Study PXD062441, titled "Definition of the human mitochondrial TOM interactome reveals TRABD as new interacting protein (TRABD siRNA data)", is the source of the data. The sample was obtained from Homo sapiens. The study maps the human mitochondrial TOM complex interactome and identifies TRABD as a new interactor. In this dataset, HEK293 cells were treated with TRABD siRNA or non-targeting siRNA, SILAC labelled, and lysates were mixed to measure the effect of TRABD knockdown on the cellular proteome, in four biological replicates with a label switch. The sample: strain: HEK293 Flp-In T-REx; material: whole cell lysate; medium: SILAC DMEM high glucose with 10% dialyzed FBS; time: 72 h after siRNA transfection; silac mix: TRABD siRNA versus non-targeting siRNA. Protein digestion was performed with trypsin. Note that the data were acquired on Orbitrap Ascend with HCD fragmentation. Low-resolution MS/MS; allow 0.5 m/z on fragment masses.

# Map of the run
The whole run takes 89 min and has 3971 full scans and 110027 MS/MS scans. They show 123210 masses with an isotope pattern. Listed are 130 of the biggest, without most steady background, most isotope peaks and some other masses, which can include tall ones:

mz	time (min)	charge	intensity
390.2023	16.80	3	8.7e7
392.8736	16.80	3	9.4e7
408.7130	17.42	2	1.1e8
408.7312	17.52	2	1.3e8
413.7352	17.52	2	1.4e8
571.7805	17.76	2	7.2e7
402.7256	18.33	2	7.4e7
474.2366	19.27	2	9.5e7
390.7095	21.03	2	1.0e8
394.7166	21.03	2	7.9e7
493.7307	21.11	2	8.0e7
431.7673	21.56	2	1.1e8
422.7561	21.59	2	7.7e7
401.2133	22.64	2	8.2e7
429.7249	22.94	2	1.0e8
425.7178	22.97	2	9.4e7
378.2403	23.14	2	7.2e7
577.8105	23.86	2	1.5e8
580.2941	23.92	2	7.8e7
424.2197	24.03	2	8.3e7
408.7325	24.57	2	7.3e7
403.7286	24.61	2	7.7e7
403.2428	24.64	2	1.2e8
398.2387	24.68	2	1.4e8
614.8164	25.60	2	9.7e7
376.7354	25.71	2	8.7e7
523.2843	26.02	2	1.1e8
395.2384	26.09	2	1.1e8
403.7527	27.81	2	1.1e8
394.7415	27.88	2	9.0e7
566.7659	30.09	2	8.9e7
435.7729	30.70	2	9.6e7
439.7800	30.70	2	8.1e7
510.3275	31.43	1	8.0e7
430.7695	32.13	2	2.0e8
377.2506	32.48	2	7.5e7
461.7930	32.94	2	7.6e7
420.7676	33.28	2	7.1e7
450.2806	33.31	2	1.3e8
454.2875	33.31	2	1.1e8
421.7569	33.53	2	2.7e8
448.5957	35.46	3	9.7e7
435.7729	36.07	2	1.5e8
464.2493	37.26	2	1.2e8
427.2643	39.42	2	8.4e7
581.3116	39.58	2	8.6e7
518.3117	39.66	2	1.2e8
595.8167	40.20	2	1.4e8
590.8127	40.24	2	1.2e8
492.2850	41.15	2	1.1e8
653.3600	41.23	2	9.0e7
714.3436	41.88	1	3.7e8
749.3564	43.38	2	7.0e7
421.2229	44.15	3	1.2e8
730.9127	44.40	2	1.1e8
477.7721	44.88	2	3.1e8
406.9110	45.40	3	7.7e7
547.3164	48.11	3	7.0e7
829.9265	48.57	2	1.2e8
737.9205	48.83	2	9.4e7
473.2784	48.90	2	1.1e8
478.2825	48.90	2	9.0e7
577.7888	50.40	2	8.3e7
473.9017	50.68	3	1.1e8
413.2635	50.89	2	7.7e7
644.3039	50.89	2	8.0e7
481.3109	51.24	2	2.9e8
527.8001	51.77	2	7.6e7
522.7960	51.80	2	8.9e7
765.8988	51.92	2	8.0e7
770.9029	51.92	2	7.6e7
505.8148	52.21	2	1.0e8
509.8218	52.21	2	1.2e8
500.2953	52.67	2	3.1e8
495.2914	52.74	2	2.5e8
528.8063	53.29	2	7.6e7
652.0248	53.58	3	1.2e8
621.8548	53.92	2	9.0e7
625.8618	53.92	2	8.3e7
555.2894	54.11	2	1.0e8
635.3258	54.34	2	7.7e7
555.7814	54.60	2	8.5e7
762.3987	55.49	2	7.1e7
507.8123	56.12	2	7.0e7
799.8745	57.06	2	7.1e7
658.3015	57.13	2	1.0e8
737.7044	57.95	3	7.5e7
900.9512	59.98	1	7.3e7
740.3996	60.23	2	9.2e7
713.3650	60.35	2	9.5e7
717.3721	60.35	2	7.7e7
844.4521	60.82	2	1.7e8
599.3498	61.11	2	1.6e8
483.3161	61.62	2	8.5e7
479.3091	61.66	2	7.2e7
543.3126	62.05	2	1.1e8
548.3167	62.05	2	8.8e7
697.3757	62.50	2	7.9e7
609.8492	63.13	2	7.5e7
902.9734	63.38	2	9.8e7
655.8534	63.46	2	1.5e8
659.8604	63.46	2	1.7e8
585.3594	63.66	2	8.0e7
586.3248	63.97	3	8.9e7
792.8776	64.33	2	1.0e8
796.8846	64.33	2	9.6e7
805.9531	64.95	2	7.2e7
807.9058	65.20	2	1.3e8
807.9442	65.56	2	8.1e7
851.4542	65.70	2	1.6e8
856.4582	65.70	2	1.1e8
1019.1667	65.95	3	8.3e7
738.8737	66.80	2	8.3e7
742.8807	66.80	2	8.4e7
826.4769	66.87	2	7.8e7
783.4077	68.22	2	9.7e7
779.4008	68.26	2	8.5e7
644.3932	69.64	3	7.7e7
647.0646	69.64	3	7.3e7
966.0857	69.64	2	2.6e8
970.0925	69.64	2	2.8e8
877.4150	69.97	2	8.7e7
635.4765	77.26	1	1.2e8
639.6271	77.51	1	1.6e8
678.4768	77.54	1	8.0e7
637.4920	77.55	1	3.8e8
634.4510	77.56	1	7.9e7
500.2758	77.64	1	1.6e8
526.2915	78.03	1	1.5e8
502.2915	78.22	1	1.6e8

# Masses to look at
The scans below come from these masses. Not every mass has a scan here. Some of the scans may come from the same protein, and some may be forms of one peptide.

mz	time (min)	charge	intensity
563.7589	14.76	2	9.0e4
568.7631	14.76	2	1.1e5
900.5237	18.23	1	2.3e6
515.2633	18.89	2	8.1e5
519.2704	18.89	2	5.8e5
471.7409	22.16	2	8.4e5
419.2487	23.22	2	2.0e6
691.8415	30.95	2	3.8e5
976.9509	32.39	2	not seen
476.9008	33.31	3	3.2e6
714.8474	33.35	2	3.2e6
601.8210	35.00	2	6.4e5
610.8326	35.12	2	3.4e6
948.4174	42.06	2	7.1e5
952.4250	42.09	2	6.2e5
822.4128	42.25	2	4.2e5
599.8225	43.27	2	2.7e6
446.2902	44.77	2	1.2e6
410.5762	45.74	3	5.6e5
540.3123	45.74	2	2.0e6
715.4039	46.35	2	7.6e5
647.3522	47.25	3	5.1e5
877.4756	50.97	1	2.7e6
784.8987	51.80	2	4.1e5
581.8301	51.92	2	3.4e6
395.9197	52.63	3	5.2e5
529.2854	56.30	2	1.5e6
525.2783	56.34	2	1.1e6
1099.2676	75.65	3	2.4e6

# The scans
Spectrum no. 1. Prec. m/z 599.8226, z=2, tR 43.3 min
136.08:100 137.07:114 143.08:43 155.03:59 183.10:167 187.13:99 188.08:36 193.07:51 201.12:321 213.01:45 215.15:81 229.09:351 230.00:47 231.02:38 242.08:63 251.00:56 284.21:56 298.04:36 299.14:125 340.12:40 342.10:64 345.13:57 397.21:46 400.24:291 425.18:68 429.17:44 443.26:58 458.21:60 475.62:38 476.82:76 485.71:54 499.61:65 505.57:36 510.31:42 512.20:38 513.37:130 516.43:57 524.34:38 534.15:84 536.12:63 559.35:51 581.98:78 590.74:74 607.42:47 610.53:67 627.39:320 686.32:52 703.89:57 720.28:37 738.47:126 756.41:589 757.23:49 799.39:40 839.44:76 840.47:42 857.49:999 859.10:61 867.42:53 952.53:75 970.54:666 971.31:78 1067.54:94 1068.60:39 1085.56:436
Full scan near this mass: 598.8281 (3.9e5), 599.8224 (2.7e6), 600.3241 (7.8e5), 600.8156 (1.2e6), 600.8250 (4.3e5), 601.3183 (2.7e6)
Peak annotations:
| m/z | ion |
|---|---|
| 155.03 | y1 |
| 242.08 | y2 |
| 299.14 | y3 |
| 400.24 | y4 |
| 513.37 | y5 |
| 627.39 | y6 |
| 756.41 | y7 |
| 857.49 | y8 |
| 970.54 | y9 |
| 1085.56 | y10 |
| 229.09 | b2 |
| 342.10 | b3 |
| 443.26 | b4 |
| 686.32 | b6 |
| 799.39 | b7 |
| 137.07 | y1-H2O |
| 738.47 | y7-H2O |
| 839.44 | y8-H2O |
| 952.53 | y9-H2O |
| 1067.54 | y10-H2O |
| 425.18 | b4-H2O |
| 201.12 | a2 |
| 757.23 | y7 13C |
ID: LDLTENLTGSK[+8.0142] [0.99]
From: Proliferation marker protein Ki-67 (MKI67, P46013)

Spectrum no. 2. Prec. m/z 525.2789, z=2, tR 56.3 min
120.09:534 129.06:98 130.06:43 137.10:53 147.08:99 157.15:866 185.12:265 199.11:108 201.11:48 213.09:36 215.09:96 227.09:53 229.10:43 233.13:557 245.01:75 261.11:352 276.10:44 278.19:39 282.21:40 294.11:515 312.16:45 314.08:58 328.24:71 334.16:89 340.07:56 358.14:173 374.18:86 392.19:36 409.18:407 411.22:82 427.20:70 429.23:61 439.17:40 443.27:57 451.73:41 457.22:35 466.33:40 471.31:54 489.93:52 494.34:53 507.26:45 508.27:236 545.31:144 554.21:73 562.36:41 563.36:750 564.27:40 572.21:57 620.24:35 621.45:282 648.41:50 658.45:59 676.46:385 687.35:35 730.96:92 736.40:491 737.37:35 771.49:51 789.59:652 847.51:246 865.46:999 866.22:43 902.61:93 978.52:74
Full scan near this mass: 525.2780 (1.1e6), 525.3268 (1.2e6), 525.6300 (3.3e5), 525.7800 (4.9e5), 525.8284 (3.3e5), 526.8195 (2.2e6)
Peak annotations:
| m/z | ion |
|---|---|
| 147.08 | y1 |
| 294.11 | y2 |
| 409.18 | y3 |
| 508.27 | y4 |
| 621.45 | y5 |
| 736.40 | y6 |
| 865.46 | y7 |
| 978.52 | y8 |
| 489.93 | y8++ |
| 185.12 | b2 |
| 314.08 | b3 |
| 429.23 | b4 |
| 129.06 | y1-H2O |
| 276.10 | y2-H2O |
| 392.19 | y3-NH3 |
| 847.51 | y7-H2O |
| 411.22 | b4-H2O |
| 157.15 | a2 |
| 120.09 | F immonium |
| 737.37 | y6 13C |
ID: ALEDLVDFK [0.99]
From: Proliferation marker protein Ki-67 (MKI67, P46013)

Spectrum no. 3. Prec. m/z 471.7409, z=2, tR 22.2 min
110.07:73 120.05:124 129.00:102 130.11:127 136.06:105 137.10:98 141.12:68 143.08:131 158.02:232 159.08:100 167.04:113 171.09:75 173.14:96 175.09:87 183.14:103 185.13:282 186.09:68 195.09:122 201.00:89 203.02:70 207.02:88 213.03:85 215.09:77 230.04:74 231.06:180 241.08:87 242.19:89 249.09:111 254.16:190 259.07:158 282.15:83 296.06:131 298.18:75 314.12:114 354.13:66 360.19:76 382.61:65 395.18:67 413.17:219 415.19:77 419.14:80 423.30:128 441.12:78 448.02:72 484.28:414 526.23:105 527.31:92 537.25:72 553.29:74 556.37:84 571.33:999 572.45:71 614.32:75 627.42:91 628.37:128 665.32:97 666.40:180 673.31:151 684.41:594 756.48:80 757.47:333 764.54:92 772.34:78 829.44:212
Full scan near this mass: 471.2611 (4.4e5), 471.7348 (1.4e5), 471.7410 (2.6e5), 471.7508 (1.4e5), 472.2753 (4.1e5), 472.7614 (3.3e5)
Peak annotations:
| m/z | ion |
|---|---|
| 185.13 | y1 |
| 314.12 | y2 |
| 413.17 | y3 |
| 484.28 | y4 |
| 571.33 | y5 |
| 684.41 | y6 |
| 259.07 | b2 |
| 167.04 | y1-H2O |
| 395.18 | y3-H2O |
| 553.29 | y5-H2O |
| 666.40 | y6-H2O |
| 241.08 | b2-H2O |
| 354.13 | b3-H2O |
| 441.12 | b4-H2O |
| 231.06 | a2 |
| 572.45 | y5 13C |
ID: EELSAVER[+10.0083] [0.99]
From: Proliferation marker protein Ki-67 (MKI67, P46013)

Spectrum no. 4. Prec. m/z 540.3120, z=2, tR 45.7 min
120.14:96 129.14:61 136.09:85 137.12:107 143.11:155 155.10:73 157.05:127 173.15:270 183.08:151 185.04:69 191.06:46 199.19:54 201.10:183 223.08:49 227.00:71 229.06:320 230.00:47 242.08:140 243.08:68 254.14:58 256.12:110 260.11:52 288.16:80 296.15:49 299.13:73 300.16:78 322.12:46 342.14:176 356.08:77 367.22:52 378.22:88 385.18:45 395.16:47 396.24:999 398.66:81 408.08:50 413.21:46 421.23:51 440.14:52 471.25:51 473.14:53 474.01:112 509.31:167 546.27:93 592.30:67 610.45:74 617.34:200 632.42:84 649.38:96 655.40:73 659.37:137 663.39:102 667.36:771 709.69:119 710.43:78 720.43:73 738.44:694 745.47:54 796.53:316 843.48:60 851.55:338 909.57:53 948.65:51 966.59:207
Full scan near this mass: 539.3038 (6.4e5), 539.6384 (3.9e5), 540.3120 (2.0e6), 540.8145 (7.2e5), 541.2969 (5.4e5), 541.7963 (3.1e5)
Peak annotations:
| m/z | ion |
|---|---|
| 155.10 | y1 |
| 242.08 | y2 |
| 299.13 | y3 |
| 396.24 | y4 |
| 509.31 | y5 |
| 610.45 | y6 |
| 667.36 | y7 |
| 738.44 | y8 |
| 851.55 | y9 |
| 966.59 | y10 |
| 229.06 | b2 |
| 342.14 | b3 |
| 413.21 | b4 |
| 137.12 | y1-H2O |
| 378.22 | y4-H2O |
| 592.30 | y6-H2O |
| 649.38 | y7-H2O |
| 720.43 | y8-H2O |
| 395.16 | b4-H2O |
| 201.10 | a2 |
| 385.18 | a4 |
ID: LDLAGTLPGSK[+8.0142] [0.99]
From: Proliferation marker protein Ki-67 (MKI67, P46013)

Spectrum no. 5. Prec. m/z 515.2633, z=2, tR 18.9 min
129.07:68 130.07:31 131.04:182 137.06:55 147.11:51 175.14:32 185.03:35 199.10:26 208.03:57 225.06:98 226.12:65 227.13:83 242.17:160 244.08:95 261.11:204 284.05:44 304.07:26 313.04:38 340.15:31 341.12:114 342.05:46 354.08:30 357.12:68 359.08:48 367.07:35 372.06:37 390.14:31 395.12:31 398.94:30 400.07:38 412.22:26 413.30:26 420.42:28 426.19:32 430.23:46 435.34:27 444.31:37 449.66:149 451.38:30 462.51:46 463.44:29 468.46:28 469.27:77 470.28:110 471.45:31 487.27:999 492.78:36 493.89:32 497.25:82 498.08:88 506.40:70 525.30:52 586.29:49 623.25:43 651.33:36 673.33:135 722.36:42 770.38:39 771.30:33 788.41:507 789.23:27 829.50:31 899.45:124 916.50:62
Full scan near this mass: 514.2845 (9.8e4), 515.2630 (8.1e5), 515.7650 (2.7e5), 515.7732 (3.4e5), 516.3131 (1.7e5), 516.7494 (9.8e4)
Peak annotations:
| m/z | ion |
|---|---|
| 147.11 | y1 |
| 261.11 | y2 |
| 390.14 | y3 |
| 487.27 | y4 |
| 586.29 | y5 |
| 673.33 | y6 |
| 788.41 | y7 |
| 916.50 | y8 |
| 242.17 | b2 |
| 357.12 | b3 |
| 444.31 | b4 |
| 129.07 | y1-H2O |
| 469.27 | y4-H2O |
| 470.28 | y4-NH3 |
| 770.38 | y7-H2O |
| 899.45 | y8-NH3 |
| 449.66 | y8-H2O++ |
| 225.06 | b2-NH3 |
| 340.15 | b3-NH3 |
| 426.19 | b4-H2O |
| 525.30 | b5-H2O |
| 623.25 | b6-NH3 |
| 244.08 | y4++ or y2-NH3 |
| 471.45 | y4-NH3 13C |
| 789.23 | y7 13C |
ID: LQDSVPENK [0.99]
From: Proliferation marker protein Ki-67 (MKI67, P46013)

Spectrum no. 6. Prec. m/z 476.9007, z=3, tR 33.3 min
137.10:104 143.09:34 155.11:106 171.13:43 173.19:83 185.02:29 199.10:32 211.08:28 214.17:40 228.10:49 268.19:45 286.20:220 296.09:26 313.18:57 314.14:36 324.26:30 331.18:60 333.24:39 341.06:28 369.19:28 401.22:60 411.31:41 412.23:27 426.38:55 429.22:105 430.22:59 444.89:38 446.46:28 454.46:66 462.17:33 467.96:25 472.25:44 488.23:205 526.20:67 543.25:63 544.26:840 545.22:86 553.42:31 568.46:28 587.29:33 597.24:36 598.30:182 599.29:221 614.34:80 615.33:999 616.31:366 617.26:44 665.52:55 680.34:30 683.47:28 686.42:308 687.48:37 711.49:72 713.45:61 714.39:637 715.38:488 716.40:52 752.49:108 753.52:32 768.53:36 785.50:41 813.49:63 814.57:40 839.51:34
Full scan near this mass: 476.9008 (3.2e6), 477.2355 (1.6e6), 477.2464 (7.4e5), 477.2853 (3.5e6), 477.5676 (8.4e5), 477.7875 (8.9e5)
Peak annotations:
| m/z | ion |
|---|---|
| 155.11 | y1 |
| 286.20 | y2 |
| 488.23 | y4 |
| 616.31 | y5 |
| 429.22 | b3 |
| 544.26 | b4 |
| 615.33 | b5 |
| 714.39 | b6 |
| 813.49 | b7 |
| 137.10 | y1-H2O |
| 268.19 | y2-H2O |
| 599.29 | y5-NH3 |
| 597.24 | b5-H2O |
| 598.30 | b5-NH3 or y5-H2O |
| 545.22 | b4 13C |
| 617.26 | y5 13C |
ID: R[+10.0083]FDDAVVQSDMK[+8.0142] [0.99]
From: Heat shock cognate 71 kDa protein (HSPA8, P11142)

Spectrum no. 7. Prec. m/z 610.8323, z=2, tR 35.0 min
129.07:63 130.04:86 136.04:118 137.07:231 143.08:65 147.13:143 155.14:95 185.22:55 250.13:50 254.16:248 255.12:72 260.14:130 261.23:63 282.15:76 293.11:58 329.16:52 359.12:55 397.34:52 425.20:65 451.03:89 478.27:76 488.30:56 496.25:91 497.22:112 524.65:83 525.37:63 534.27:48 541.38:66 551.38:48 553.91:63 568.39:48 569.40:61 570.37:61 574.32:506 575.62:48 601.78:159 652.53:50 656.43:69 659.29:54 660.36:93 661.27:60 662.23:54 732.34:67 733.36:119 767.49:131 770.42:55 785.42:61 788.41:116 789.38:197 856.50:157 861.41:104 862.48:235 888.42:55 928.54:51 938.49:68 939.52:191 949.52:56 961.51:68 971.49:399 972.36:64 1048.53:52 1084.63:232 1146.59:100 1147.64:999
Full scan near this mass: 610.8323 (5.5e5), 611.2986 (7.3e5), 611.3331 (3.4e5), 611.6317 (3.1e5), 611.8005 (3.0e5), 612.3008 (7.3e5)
Peak annotations:
| m/z | ion |
|---|---|
| 185.22 | y1 |
| 329.16 | y3 |
| 541.38 | y5 |
| 656.43 | y6 |
| 785.42 | y7 |
| 856.50 | y8 |
| 971.49 | y9 |
| 1084.63 | y10 |
| 250.13 | b2 |
| 949.52 | b9 |
| 254.16 | y2-H2O |
| 425.20 | y4-NH3 |
| 767.49 | y7-H2O |
| 601.78 | p-H2O++ |
| 972.36 | y9 13C |
ID: K[+8.0142]LDAEDVIGSR[+10.0083] [0.99]
From: Proliferation marker protein Ki-67 (MKI67, P46013)

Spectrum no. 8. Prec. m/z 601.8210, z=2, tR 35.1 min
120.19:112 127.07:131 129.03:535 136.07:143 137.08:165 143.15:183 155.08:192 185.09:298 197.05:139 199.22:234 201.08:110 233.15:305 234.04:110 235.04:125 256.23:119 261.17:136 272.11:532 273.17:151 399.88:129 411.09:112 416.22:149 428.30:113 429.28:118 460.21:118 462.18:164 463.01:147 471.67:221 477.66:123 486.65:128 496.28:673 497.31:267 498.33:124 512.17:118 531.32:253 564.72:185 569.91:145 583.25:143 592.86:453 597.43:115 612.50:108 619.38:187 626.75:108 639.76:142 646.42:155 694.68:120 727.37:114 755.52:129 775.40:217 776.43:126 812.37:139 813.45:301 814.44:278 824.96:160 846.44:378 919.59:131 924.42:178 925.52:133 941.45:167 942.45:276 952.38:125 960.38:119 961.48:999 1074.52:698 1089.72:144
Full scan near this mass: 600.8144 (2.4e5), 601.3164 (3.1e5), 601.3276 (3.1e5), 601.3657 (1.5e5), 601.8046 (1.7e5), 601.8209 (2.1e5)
Peak annotations:
| m/z | ion |
|---|---|
| 531.32 | y5 |
| 646.42 | y6 |
| 775.40 | y7 |
| 846.44 | y8 |
| 961.48 | y9 |
| 1074.52 | y10 |
| 428.30 | b4 |
| 941.45 | b9 |
| 924.42 | b9-NH3 |
| 592.86 | p-H2O++ |
| 776.43 | y7 13C |
| 925.52 | b9-NH3 13C |
ID: KLDAEDVIGSR [0.99]
From: Proliferation marker protein Ki-67 (MKI67, P46013)

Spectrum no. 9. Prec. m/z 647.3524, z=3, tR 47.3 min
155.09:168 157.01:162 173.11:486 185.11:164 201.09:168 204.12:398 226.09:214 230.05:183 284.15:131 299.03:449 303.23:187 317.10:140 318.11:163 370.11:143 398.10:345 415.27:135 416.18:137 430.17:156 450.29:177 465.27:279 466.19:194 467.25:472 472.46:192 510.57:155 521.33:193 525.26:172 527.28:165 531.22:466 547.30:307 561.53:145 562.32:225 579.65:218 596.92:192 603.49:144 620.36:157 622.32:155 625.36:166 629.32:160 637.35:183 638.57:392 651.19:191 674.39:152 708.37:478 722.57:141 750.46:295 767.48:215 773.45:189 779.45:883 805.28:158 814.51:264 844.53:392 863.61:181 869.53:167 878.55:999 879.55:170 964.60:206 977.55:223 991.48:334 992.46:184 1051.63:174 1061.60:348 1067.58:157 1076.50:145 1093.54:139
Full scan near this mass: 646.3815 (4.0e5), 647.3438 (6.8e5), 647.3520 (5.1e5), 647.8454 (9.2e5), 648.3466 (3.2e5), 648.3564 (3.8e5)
Peak annotations:
| m/z | ion |
|---|---|
| 155.09 | y1 |
| 370.11 | y3 |
| 467.25 | y4 |
| 603.49 | y5 |
| 750.46 | y6 |
| 863.61 | y7 |
| 964.60 | y8 |
| 1061.60 | y9 |
| 531.22 | y9++ |
| 708.37 | y13++ |
| 814.51 | y15++ |
| 878.55 | y16++ |
| 185.11 | b2 |
| 525.26 | b5 |
| 622.32 | b6 |
| 450.29 | y4-NH3 |
ID: SPQPDPVGTPTIFK[+8.0142]PQSK[+8.0142] [0.99]
From: Proliferation marker protein Ki-67 (MKI67, P46013)

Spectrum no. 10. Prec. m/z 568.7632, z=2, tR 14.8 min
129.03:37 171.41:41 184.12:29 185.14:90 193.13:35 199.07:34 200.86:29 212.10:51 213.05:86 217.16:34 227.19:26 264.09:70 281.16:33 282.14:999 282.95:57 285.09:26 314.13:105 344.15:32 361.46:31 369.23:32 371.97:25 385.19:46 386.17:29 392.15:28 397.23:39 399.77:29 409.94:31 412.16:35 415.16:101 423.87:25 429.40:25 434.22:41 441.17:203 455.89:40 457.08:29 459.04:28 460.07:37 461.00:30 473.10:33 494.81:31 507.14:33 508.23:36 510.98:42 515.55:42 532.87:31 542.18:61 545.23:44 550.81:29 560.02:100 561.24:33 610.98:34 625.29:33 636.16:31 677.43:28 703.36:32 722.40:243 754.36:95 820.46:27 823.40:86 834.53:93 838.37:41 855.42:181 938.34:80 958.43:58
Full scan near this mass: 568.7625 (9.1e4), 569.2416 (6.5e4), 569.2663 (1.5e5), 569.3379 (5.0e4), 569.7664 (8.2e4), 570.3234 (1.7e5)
Peak annotations:
| m/z | ion |
|---|---|
| 185.14 | y1 |
| 282.14 | y2 |
| 625.29 | y5 |
| 722.40 | y6 |
| 823.40 | y7 |
| 412.16 | y7++ |
| 938.34 | y8 |
| 199.07 | b2 |
| 314.13 | b3 |
| 415.16 | b4 |
| 855.42 | b8 |
| 838.37 | b8-NH3 |
| 560.02 | p-H2O++ |
ID: TPDTPNNDPR[+10.0083] [0.99]
From: Serine/threonine-protein kinase N2 (PKN2, Q16513)

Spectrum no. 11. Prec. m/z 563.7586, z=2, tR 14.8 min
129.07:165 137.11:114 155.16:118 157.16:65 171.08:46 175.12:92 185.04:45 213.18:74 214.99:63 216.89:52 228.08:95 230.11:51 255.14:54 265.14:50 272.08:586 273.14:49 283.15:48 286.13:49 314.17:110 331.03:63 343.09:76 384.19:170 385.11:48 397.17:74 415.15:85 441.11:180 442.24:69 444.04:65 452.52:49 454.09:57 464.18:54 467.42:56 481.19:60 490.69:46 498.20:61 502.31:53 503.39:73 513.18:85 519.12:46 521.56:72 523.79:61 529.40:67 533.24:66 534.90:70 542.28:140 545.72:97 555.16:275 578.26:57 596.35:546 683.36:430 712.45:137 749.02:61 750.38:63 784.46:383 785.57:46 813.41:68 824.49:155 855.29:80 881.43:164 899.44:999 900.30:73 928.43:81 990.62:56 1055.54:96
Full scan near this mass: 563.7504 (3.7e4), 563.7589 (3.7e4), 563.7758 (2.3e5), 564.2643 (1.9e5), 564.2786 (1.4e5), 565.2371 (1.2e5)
Against scan 10, the neutral mass is about 10.01 Da lighter. Recurring here: scan 10's b3, b4 and b8. Moved by the same mass: scan 10's y1 to 175.12, y2 to 272.08, y6 to 712.45, y7 to 813.41, y8 to 928.43.
Peak annotations:
| m/z | ion |
|---|---|
| 175.12 | y1 |
| 272.08 | y2 |
| 712.45 | y6 |
| 813.41 | y7 |
| 928.43 | y8 |
| 513.18 | y9++ |
| 314.17 | b3 |
| 415.15 | b4 |
| 855.29 | b8 |
| 157.16 | y1-H2O |
| 255.14 | y2-NH3 |
| 397.17 | b4-H2O |
| 171.08 | a2 |
| 286.13 | a3 |
ID: TPDTPNNDPR [0.99]
From: Serine/threonine-protein kinase N2 (PKN2, Q16513)

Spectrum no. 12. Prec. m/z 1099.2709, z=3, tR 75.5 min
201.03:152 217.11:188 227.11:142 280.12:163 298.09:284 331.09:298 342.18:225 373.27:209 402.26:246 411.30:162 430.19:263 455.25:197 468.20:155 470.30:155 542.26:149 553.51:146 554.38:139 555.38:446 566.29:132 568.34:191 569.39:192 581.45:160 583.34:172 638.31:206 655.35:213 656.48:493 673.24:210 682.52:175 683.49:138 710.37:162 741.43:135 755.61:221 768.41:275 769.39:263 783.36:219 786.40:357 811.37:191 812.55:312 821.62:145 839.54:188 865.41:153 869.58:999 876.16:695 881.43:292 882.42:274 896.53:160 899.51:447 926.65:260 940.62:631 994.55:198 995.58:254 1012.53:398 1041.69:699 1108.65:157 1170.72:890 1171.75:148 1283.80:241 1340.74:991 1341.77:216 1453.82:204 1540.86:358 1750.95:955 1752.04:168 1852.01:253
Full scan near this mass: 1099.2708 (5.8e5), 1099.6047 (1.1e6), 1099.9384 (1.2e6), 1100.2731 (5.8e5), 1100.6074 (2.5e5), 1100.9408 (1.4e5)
Peak annotations:
| m/z | ion |
|---|---|
| 373.27 | y3 |
| 638.31 | y12++ |
| 1540.86 | y29++ |
| 217.11 | b2 |
| 331.09 | b3 |
| 430.19 | b4 |
| 673.24 | b6 |
| 786.40 | b7 |
| 899.51 | b8 |
| 1012.53 | b9 |
| 869.58 | b16++ |
| 455.25 | y4-NH3 |
| 555.38 | y5-H2O |
| 655.35 | b6-H2O |
| 768.41 | b7-H2O |
| 881.43 | b8-H2O |
| 994.55 | b9-H2O |
| 995.58 | b9-NH3 |
| 1108.65 | b10-NH3 |
ID: SENVQDLLLLDVTPLSLGIETAGGVM[+57.0215]TVLIK [0.25]; SENVQDLLLLDVTPLSLGIE[+57.0215]TAGGVMTVLIK [0.05]
From: Heat shock cognate 71 kDa protein (HSPA8, P11142), if the peptide is right

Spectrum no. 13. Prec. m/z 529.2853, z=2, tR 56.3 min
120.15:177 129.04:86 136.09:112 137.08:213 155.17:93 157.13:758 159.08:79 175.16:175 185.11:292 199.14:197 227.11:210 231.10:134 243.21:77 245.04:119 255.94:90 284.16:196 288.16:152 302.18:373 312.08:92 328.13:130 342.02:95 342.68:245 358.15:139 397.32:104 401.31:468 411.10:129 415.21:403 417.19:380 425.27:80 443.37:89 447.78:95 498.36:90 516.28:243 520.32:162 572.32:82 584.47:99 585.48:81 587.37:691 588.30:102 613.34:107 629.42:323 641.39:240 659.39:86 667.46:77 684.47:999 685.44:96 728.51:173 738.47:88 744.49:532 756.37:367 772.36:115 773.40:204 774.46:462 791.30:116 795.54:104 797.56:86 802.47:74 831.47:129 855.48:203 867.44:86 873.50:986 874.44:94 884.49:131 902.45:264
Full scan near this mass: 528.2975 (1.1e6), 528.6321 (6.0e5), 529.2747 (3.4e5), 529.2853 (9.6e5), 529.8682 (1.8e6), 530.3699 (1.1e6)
Against scan 2, the neutral mass is about 8.01 Da heavier. Recurring here: scan 2's b2. Shifted by that mass: scan 2's y1 to 155.17, y2 to 302.18, y3 to 417.19, y4 to 516.28, y5 to 629.42.
Peak annotations:
| m/z | ion |
|---|---|
| 155.17 | y1 |
| 302.18 | y2 |
| 417.19 | y3 |
| 516.28 | y4 |
| 629.42 | y5 |
| 744.49 | y6 |
| 873.50 | y7 |
| 185.11 | b2 |
| 641.39 | b6 |
| 756.37 | b7 |
| 137.08 | y1-H2O |
| 284.16 | y2-H2O |
| 855.48 | y7-H2O |
| 411.10 | b4-H2O |
| 157.13 | a2 |
| 520.32 | p-H2O++ |
| 120.15 | F immonium |
| 874.44 | y7 13C |
ID: ALEDLVDFK[+8.0142] [0.99]
From: Proliferation marker protein Ki-67 (MKI67, P46013)

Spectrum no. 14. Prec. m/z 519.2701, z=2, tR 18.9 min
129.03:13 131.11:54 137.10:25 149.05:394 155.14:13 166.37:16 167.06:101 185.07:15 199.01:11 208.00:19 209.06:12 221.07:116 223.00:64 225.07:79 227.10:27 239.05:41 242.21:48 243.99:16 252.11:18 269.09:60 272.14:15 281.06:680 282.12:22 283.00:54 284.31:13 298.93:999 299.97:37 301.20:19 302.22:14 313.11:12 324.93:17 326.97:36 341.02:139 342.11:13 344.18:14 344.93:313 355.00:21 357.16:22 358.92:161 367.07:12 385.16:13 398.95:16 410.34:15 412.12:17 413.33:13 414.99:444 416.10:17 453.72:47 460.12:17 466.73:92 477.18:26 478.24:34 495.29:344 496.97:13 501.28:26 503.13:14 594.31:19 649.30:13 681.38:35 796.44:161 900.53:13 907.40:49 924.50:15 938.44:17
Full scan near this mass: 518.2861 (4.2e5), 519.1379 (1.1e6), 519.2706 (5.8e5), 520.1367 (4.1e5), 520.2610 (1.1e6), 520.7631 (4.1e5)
Compared with scan 5, the neutral mass is about 8.01 Da heavier. The peaks in common include scan 5's b2 and b3. Shifted by that mass: scan 5's y2 to 269.09, y4 to 495.29, y6 to 681.38, y7 to 796.44.
Peak annotations:
| m/z | ion |
|---|---|
| 269.09 | y2 |
| 495.29 | y4 |
| 681.38 | y6 |
| 341.02 | y6++ |
| 796.44 | y7 |
| 242.21 | b2 |
| 357.16 | b3 |
| 137.10 | y1-H2O |
| 477.18 | y4-H2O |
| 478.24 | y4-NH3 |
| 907.40 | y8-NH3 |
| 453.72 | y8-H2O++ |
| 225.07 | b2-NH3 |
ID: LQDSVPENK[+8.0142] [0.99]
From: Proliferation marker protein Ki-67 (MKI67, P46013)

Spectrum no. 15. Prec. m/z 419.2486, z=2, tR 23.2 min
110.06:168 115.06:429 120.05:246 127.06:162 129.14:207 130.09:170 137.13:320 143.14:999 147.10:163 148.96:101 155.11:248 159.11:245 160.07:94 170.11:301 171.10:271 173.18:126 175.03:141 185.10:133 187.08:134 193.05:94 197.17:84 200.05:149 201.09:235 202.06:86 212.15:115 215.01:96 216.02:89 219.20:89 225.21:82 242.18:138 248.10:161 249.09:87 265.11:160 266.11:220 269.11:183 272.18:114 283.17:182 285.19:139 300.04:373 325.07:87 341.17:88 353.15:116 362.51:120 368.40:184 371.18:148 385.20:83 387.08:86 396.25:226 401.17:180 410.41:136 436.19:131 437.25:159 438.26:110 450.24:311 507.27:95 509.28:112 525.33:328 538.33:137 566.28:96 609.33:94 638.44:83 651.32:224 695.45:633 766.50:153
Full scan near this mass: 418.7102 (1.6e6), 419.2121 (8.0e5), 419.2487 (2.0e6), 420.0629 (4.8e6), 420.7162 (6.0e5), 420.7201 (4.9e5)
Peak annotations:
| m/z | ion |
|---|---|
| 155.11 | y1 |
| 283.17 | y2 |
| 396.25 | y3 |
| 525.33 | y4 |
| 638.44 | y5 |
| 695.45 | y6 |
| 766.50 | y7 |
| 143.14 | b2 |
| 200.05 | b3 |
| 137.13 | y1-H2O |
| 266.11 | y2-NH3 |
| 507.27 | y4-H2O |
| 115.06 | a2 |
| 410.41 | p-H2O++ |
ID: AAGIEIQK[+8.0142] [0.99]
From: Cell division cycle 5-like protein (CDC5L, Q99459)

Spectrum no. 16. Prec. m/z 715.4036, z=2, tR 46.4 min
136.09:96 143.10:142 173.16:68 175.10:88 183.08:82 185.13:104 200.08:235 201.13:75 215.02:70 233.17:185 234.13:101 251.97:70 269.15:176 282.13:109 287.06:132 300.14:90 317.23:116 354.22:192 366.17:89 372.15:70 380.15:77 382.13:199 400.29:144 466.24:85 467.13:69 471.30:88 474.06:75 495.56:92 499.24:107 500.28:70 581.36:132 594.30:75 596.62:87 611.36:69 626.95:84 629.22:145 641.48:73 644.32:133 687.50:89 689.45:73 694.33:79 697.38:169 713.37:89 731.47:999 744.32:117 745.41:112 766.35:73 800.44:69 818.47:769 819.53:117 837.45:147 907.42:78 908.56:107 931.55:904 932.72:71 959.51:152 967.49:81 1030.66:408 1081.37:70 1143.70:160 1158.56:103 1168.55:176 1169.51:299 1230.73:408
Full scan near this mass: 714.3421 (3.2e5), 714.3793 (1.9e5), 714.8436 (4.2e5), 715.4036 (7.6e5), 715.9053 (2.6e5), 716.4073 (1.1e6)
Peak annotations:
| m/z | ion |
|---|---|
| 185.13 | y1 |
| 282.13 | y2 |
| 466.24 | y4 |
| 731.47 | y7 |
| 366.17 | y7++ |
| 818.47 | y8 |
| 931.55 | y9 |
| 1030.66 | y10 |
| 1143.70 | y11 |
| 1230.73 | y12 |
| 200.08 | b2 |
| 287.06 | b3 |
| 400.29 | b4 |
| 499.24 | b5 |
| 800.44 | y8-H2O |
| 183.08 | b2-NH3 |
| 269.15 | b3-H2O |
| 594.30 | b6-H2O |
| 372.15 | a4 |
| 471.30 | a5 |
| 819.53 | y8 13C |
| 932.72 | y9 13C |
ID: AQSLVISPPAPSPR[+10.0083] [0.99]
From: Proliferation marker protein Ki-67 (MKI67, P46013)

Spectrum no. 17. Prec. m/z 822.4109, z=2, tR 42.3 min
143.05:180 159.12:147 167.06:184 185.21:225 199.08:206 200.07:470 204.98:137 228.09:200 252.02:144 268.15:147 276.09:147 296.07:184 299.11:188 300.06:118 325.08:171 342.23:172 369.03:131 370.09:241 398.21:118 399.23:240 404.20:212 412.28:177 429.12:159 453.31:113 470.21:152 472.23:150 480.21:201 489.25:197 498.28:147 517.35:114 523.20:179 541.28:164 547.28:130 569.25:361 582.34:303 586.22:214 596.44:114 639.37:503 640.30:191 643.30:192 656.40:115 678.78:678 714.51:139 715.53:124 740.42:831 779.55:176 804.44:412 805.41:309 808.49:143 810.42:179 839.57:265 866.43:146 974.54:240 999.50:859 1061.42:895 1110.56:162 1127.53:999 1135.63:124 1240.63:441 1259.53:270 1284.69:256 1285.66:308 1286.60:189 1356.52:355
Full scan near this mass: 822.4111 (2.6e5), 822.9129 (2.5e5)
Peak annotations:
| m/z | ion |
|---|---|
| 185.21 | y1 |
| 582.34 | y5 |
| 639.37 | y6 |
| 740.42 | y7 |
| 839.57 | y8 |
| 999.50 | y9 |
| 1127.53 | y10 |
| 1240.63 | y11 |
| 204.98 | b2 |
| 276.09 | b3 |
| 404.20 | b4 |
| 517.35 | b5 |
| 167.06 | y1-H2O |
| 268.15 | y2-H2O |
| 1110.56 | y10-NH3 |
| 489.25 | a5 |
| 640.30 | y6 13C |
ID: FGAQLQC[+57.0215]VTGPQATR[+10.0083] [0.99]
From: Plexin-B2 (PLXNB2, O15031)

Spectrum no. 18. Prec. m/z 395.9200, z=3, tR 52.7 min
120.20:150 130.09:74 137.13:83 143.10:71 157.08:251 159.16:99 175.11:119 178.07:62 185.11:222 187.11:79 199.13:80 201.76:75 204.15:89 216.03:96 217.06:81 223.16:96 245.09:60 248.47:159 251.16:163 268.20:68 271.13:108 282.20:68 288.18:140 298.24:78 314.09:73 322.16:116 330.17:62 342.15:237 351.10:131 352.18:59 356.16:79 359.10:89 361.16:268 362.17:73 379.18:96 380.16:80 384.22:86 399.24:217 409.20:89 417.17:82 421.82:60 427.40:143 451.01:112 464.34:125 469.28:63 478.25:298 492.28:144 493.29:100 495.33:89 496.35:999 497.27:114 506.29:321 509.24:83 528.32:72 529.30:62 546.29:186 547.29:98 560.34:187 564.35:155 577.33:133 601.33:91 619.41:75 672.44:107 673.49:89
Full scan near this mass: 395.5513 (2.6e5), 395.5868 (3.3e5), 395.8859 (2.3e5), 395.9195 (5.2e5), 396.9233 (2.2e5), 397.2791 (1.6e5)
Peak annotations:
| m/z | ion |
|---|---|
| 185.11 | y1 |
| 298.24 | y2 |
| 399.24 | y3 |
| 496.35 | y4 |
| 427.40 | y7++ |
| 577.33 | b5 |
| 478.25 | y4-H2O |
| 120.20 | F immonium |
| 497.27 | y4 13C |
ID: VK[+8.0142]PPFIPTIR[+10.0083] [0.99]
From: Serine/threonine-protein kinase N2 (PKN2, Q16513)

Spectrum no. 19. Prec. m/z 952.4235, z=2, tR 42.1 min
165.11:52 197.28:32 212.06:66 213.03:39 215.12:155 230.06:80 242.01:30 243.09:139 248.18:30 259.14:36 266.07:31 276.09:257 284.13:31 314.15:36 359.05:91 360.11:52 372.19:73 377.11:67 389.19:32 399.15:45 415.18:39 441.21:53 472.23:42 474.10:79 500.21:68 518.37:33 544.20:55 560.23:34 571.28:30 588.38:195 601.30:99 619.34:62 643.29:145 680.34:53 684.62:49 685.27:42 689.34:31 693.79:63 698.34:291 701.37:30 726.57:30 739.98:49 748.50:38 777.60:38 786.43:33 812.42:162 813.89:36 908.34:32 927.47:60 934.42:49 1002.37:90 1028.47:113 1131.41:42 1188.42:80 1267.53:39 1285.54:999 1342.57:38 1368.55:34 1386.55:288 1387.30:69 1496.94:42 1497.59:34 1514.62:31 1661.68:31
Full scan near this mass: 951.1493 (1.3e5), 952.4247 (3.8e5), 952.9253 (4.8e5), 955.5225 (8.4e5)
Peak annotations:
| m/z | ion |
|---|---|
| 284.13 | y2 |
| 399.15 | y3 |
| 812.42 | y7 |
| 927.47 | y8 |
| 1028.47 | y9 |
| 1188.42 | y10 |
| 1285.54 | y11 |
| 643.29 | y11++ |
| 1386.55 | y12 |
| 693.79 | y12++ |
| 1514.62 | y13 |
| 1661.68 | y14 |
| 243.09 | b2 |
| 518.37 | b4 |
| 619.34 | b5 |
| 266.07 | y2-H2O |
| 680.34 | y6-H2O |
| 1267.53 | y11-H2O |
| 1368.55 | y12-H2O |
| 1497.59 | y13-NH3 |
| 372.19 | b3-H2O |
| 215.12 | a2 |
| 601.30 | y5 or b5-H2O |
| 698.34 | y6 or b6-H2O |
ID: ELFQTPC[+57.0215]TDNPTTDEK[+8.0142] [0.99]
From: Proliferation marker protein Ki-67 (MKI67, P46013)

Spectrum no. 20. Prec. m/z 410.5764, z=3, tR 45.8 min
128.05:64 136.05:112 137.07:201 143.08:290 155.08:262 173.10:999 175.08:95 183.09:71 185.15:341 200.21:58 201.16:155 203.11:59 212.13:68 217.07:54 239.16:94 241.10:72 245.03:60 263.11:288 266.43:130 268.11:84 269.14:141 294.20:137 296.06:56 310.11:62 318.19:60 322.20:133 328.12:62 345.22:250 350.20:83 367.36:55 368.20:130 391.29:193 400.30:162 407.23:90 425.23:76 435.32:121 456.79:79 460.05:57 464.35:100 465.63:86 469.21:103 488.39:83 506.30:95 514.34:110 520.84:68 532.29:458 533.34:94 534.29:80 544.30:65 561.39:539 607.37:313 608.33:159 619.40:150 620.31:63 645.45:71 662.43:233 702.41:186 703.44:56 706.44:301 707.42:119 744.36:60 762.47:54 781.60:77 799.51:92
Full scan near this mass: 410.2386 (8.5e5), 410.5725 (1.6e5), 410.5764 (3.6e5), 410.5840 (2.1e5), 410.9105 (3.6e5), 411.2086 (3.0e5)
Peak annotations:
| m/z | ion |
|---|---|
| 155.08 | y1 |
| 268.11 | y2 |
| 367.36 | y3 |
| 464.35 | y4 |
| 561.39 | y5 |
| 662.43 | y6 |
| 799.51 | y7 |
| 400.30 | y7++ |
| 465.63 | y8++ |
| 201.16 | b2 |
| 137.07 | y1-H2O |
| 350.20 | y3-NH3 |
| 645.45 | y6-NH3 |
| 183.09 | b2-H2O |
| 173.10 | a2 |
ID: SLVMHTPPVLK[+8.0142] [0.99]
From: Proliferation marker protein Ki-67 (MKI67, P46013)

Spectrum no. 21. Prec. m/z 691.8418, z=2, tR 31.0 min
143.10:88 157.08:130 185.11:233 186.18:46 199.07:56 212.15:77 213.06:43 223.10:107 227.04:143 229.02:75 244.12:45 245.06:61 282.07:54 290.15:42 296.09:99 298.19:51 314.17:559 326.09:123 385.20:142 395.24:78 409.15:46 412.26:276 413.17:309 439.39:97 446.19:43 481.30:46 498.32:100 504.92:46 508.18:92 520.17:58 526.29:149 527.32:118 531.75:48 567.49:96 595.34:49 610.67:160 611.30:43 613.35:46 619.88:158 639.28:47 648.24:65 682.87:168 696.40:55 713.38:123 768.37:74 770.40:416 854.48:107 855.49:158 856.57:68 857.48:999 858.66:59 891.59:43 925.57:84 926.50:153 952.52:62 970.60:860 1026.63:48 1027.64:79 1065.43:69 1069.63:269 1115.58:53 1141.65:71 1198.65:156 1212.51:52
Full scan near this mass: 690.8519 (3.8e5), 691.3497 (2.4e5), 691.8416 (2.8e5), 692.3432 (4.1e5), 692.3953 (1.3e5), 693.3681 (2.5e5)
Peak annotations:
| m/z | ion |
|---|---|
| 412.26 | y4 |
| 527.32 | y5 |
| 713.38 | y7 |
| 770.40 | y8 |
| 857.48 | y9 |
| 970.60 | y10 |
| 1069.63 | y11 |
| 1198.65 | y12 |
| 314.17 | b3 |
| 413.17 | b4 |
| 526.29 | b5 |
| 613.35 | b6 |
| 639.28 | y6-NH3 |
| 696.40 | y7-NH3 |
| 952.52 | y10-H2O |
| 296.09 | b3-H2O |
| 508.18 | b5-H2O |
| 595.34 | b6-H2O |
| 157.08 | a2 |
| 385.20 | a4 |
| 498.32 | a5 |
| 185.11 | b2 or y1 |
| 682.87 | p-H2O++ |
| 858.66 | y9 13C |
ID: SPEVLSGGEDGAVR[+10.0083] [0.99]
From: THO complex subunit 6 (THOC6, Q86W42)

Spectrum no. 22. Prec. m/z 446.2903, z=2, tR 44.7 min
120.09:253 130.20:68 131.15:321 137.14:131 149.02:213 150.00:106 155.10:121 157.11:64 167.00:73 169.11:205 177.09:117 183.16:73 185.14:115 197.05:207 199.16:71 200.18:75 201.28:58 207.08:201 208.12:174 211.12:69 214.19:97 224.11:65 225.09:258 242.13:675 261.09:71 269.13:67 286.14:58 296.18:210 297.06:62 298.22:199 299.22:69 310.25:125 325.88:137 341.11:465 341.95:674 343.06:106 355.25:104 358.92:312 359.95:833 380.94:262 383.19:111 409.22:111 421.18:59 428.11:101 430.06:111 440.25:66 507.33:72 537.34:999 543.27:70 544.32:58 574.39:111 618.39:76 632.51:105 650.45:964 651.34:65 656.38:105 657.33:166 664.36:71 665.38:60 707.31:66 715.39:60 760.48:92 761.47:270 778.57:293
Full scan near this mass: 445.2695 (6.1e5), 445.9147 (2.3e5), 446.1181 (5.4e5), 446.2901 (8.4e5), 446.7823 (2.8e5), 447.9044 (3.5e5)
Peak annotations:
| m/z | ion |
|---|---|
| 155.10 | y1 |
| 341.11 | y3 |
| 440.25 | y4 |
| 537.34 | y5 |
| 269.13 | y5++ |
| 650.45 | y6 |
| 325.88 | y6++ |
| 778.57 | y7 |
| 355.25 | b3 |
| 137.14 | y1-H2O |
| 760.48 | y7-H2O |
| 761.47 | y7-NH3 |
| 214.19 | a2 |
| 225.09 | b2-NH3 or y2-NH3 |
| 242.13 | y2 or b2 |
| 651.34 | y6 13C |
ID: IQLPVVSK[+8.0142] [0.99]
From: Proliferation marker protein Ki-67 (MKI67, P46013)

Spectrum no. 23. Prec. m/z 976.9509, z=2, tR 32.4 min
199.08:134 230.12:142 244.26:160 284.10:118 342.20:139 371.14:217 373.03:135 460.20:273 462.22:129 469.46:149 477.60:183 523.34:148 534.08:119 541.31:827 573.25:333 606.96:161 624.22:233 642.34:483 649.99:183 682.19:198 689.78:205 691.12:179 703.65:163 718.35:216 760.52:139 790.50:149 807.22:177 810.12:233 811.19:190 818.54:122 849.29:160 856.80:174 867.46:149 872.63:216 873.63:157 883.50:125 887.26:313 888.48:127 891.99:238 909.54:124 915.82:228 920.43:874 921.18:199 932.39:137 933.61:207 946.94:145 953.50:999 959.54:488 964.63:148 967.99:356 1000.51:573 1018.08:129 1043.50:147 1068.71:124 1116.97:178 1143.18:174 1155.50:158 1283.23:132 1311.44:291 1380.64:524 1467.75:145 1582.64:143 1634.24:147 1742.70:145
Peak annotations:
| m/z | ion |
|---|---|
| 541.31 | y5 |
| 642.34 | y6 |
| 953.50 | y9 |
| 1155.50 | y11 |
| 1380.64 | y13 |
| 691.12 | y13++ |
| 1467.75 | y14 |
| 1582.64 | y15 |
| 1742.70 | y16 |
| 920.43 | y17++ |
| 371.14 | b3 |
| 573.25 | b5 |
| 1000.51 | b9 |
| 1311.44 | b12 |
| 523.34 | y5-H2O |
| 867.46 | b8-H2O |
| 967.99 | p-H2O++ |
ID: IPC[+57.0215]DSPQSDPVDTPTSTK[+8.0142] [0.99]
From: Proliferation marker protein Ki-67 (MKI67, P46013)

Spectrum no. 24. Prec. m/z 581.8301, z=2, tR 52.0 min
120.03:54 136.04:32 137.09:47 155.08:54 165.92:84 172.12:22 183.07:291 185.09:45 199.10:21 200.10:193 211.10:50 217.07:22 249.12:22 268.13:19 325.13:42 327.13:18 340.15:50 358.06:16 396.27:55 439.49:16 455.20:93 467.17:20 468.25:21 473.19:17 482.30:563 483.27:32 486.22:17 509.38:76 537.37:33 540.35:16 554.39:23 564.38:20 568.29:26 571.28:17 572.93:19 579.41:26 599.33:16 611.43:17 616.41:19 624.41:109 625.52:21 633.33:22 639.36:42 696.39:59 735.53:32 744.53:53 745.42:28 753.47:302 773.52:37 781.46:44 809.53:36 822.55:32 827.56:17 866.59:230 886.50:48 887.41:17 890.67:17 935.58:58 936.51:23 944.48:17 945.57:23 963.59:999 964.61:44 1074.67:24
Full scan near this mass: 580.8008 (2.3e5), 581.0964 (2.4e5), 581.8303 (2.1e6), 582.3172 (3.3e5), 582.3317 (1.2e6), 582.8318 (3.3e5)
Peak annotations:
| m/z | ion |
|---|---|
| 155.08 | y1 |
| 325.13 | y3 |
| 396.27 | y4 |
| 509.38 | y5 |
| 624.41 | y6 |
| 753.47 | y7 |
| 866.59 | y8 |
| 963.59 | y9 |
| 482.30 | y9++ |
| 200.10 | b2 |
| 137.09 | y1-H2O |
| 735.53 | y7-H2O |
| 945.57 | y9-H2O |
| 1074.67 | y10-NH3 |
| 183.07 | b2-NH3 |
| 172.12 | a2 |
| 625.52 | y6 13C |
| 964.61 | y9 13C |
ID: AQPLEDLAGLK[+8.0142] [0.99]
From: Proliferation marker protein Ki-67 (MKI67, P46013)

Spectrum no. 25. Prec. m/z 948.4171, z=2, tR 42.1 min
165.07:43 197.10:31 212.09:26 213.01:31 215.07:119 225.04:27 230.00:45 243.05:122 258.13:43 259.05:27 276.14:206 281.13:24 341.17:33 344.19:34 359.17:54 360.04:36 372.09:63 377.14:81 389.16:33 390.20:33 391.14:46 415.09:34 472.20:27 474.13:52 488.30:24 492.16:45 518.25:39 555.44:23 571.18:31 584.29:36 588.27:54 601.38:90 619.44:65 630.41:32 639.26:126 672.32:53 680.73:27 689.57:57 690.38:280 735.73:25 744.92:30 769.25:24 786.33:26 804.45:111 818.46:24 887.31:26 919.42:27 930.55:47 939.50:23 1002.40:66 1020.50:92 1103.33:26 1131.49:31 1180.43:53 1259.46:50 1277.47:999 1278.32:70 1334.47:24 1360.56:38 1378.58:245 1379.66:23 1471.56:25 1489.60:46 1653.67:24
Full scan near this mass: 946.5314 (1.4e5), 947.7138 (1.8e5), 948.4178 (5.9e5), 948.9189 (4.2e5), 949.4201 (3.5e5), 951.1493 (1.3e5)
Against scan 19, the neutral mass is about 8.01 Da lighter. Recurring here: scan 19's b2, b4 and b5. Moved by the same mass: scan 19's y2 to 276.14, y3 to 391.14, y7 to 804.45, y8 to 919.42, y9 to 1020.50.
Peak annotations:
| m/z | ion |
|---|---|
| 276.14 | y2 |
| 391.14 | y3 |
| 492.16 | y4 |
| 690.38 | y6 |
| 804.45 | y7 |
| 919.42 | y8 |
| 1020.50 | y9 |
| 1180.43 | y10 |
| 1277.47 | y11 |
| 639.26 | y11++ |
| 1378.58 | y12 |
| 1653.67 | y14 |
| 243.05 | b2 |
| 518.25 | b4 |
| 619.44 | b5 |
| 258.13 | y2-H2O |
| 474.13 | y4-H2O |
| 672.32 | y6-H2O |
| 786.33 | y7-H2O |
| 1002.40 | y9-H2O |
| 1259.46 | y11-H2O |
| 1360.56 | y12-H2O |
| 1489.60 | y13-NH3 |
| 225.04 | b2-H2O |
| 372.09 | b3-H2O |
| 601.38 | b5-H2O |
| 215.07 | a2 |
| 939.50 | p-H2O++ |
| 1278.32 | y11 13C |
| 1379.66 | y12 13C |
ID: ELFQTPC[+57.0215]TDNPTTDEK [0.99]
From: Proliferation marker protein Ki-67 (MKI67, P46013)

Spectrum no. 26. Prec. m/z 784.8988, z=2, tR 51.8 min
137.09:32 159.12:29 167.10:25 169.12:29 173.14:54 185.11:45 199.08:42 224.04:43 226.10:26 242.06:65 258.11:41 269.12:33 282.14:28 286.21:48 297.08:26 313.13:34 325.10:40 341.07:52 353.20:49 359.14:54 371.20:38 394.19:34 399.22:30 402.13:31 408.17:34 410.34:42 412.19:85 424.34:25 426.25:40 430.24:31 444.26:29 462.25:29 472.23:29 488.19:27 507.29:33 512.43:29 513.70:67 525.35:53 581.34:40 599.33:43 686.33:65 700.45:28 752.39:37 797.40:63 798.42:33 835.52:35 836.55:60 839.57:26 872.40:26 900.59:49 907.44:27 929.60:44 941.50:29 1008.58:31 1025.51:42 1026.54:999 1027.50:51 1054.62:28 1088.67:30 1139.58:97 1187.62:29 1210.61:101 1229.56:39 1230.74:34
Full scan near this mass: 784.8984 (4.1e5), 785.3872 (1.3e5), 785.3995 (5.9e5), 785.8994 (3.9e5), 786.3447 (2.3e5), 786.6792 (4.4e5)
Peak annotations:
| m/z | ion |
|---|---|
| 185.11 | y1 |
| 286.21 | y2 |
| 599.33 | y5 |
| 686.33 | y6 |
| 872.40 | y7 |
| 929.60 | y8 |
| 1026.54 | y9 |
| 1139.58 | y10 |
| 1210.61 | y11 |
| 173.14 | b2 |
| 359.14 | b4 |
| 430.24 | b5 |
| 167.10 | y1-H2O |
| 269.12 | y2-NH3 |
| 581.34 | y5-H2O |
| 1008.58 | y9-H2O |
| 242.06 | b3-H2O |
| 412.19 | b5-H2O |
| 525.35 | b6-H2O |
| 159.12 | W immonium |
| 1027.50 | y9 13C |
ID: ATSVALPGWSPSETR[+10.0083] [0.99]
From: Serine/threonine-protein kinase N2 (PKN2, Q16513)

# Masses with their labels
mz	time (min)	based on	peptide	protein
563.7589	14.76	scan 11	TPDTPNNDPR	PKN2
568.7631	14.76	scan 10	TPDTPNNDPR[+10.0083]	PKN2
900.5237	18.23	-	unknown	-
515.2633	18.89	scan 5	LQDSVPENK	MKI67
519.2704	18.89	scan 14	LQDSVPENK[+8.0142]	MKI67
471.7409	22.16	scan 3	EELSAVER[+10.0083]	MKI67
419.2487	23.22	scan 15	AAGIEIQK[+8.0142]	CDC5L
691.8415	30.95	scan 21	SPEVLSGGEDGAVR[+10.0083]	THOC6
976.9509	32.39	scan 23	IPC[+57.0215]DSPQSDPVDTPTSTK[+8.0142]	MKI67
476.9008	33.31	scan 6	R[+10.0083]FDDAVVQSDMK[+8.0142]	HSPA8
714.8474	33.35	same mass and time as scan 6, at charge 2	R[+10.0083]FDDAVVQSDMK[+8.0142]	HSPA8
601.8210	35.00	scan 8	KLDAEDVIGSR	MKI67
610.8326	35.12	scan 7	K[+8.0142]LDAEDVIGSR[+10.0083]	MKI67
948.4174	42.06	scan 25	ELFQTPC[+57.0215]TDNPTTDEK	MKI67
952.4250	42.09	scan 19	ELFQTPC[+57.0215]TDNPTTDEK[+8.0142]	MKI67
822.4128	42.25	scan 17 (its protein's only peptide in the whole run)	FGAQLQC[+57.0215]VTGPQATR[+10.0083]	PLXNB2 (rests on one peptide)
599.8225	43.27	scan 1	LDLTENLTGSK[+8.0142]	MKI67
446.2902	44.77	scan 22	IQLPVVSK[+8.0142]	MKI67
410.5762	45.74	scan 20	SLVMHTPPVLK[+8.0142]	MKI67
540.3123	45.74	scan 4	LDLAGTLPGSK[+8.0142]	MKI67
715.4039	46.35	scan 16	AQSLVISPPAPSPR[+10.0083]	MKI67
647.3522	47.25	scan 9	SPQPDPVGTPTIFK[+8.0142]PQSK[+8.0142]	MKI67
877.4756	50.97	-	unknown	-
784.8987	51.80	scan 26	ATSVALPGWSPSETR[+10.0083]	PKN2
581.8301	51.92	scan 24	AQPLEDLAGLK[+8.0142]	MKI67
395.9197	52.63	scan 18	VK[+8.0142]PPFIPTIR[+10.0083]	PKN2
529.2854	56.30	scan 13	ALEDLVDFK[+8.0142]	MKI67
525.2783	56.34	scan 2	ALEDLVDFK	MKI67
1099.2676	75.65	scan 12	SENVQDLLLLDVTPLSLGIETAGGVM[+57.0215]TVLIK (only a guess)	HSPA8, if the peptide is right

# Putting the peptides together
- Scans 1, 2, 3, 4, 5, 7, 8, 9, 13, 14, 16, 19, 20, 22, 23, 24 and 25: 13 peptides of Proliferation marker protein Ki-67 (MKI67, P46013). These scans cover residues 39-46, 538-548, 573-586, 1198-1208, 1249-1266, 1320-1330, 1461-1471, 1837-1852, 2223-2240, 2555-2563, 2614-2621, 2892-2902 and 3079-3087 of its 3256 residues.
- Scans 10, 11, 18 and 26: 3 peptides of Serine/threonine-protein kinase N2 (PKN2, Q16513). These scans cover residues 121-130, 351-365 and 929-938 of its 984 residues.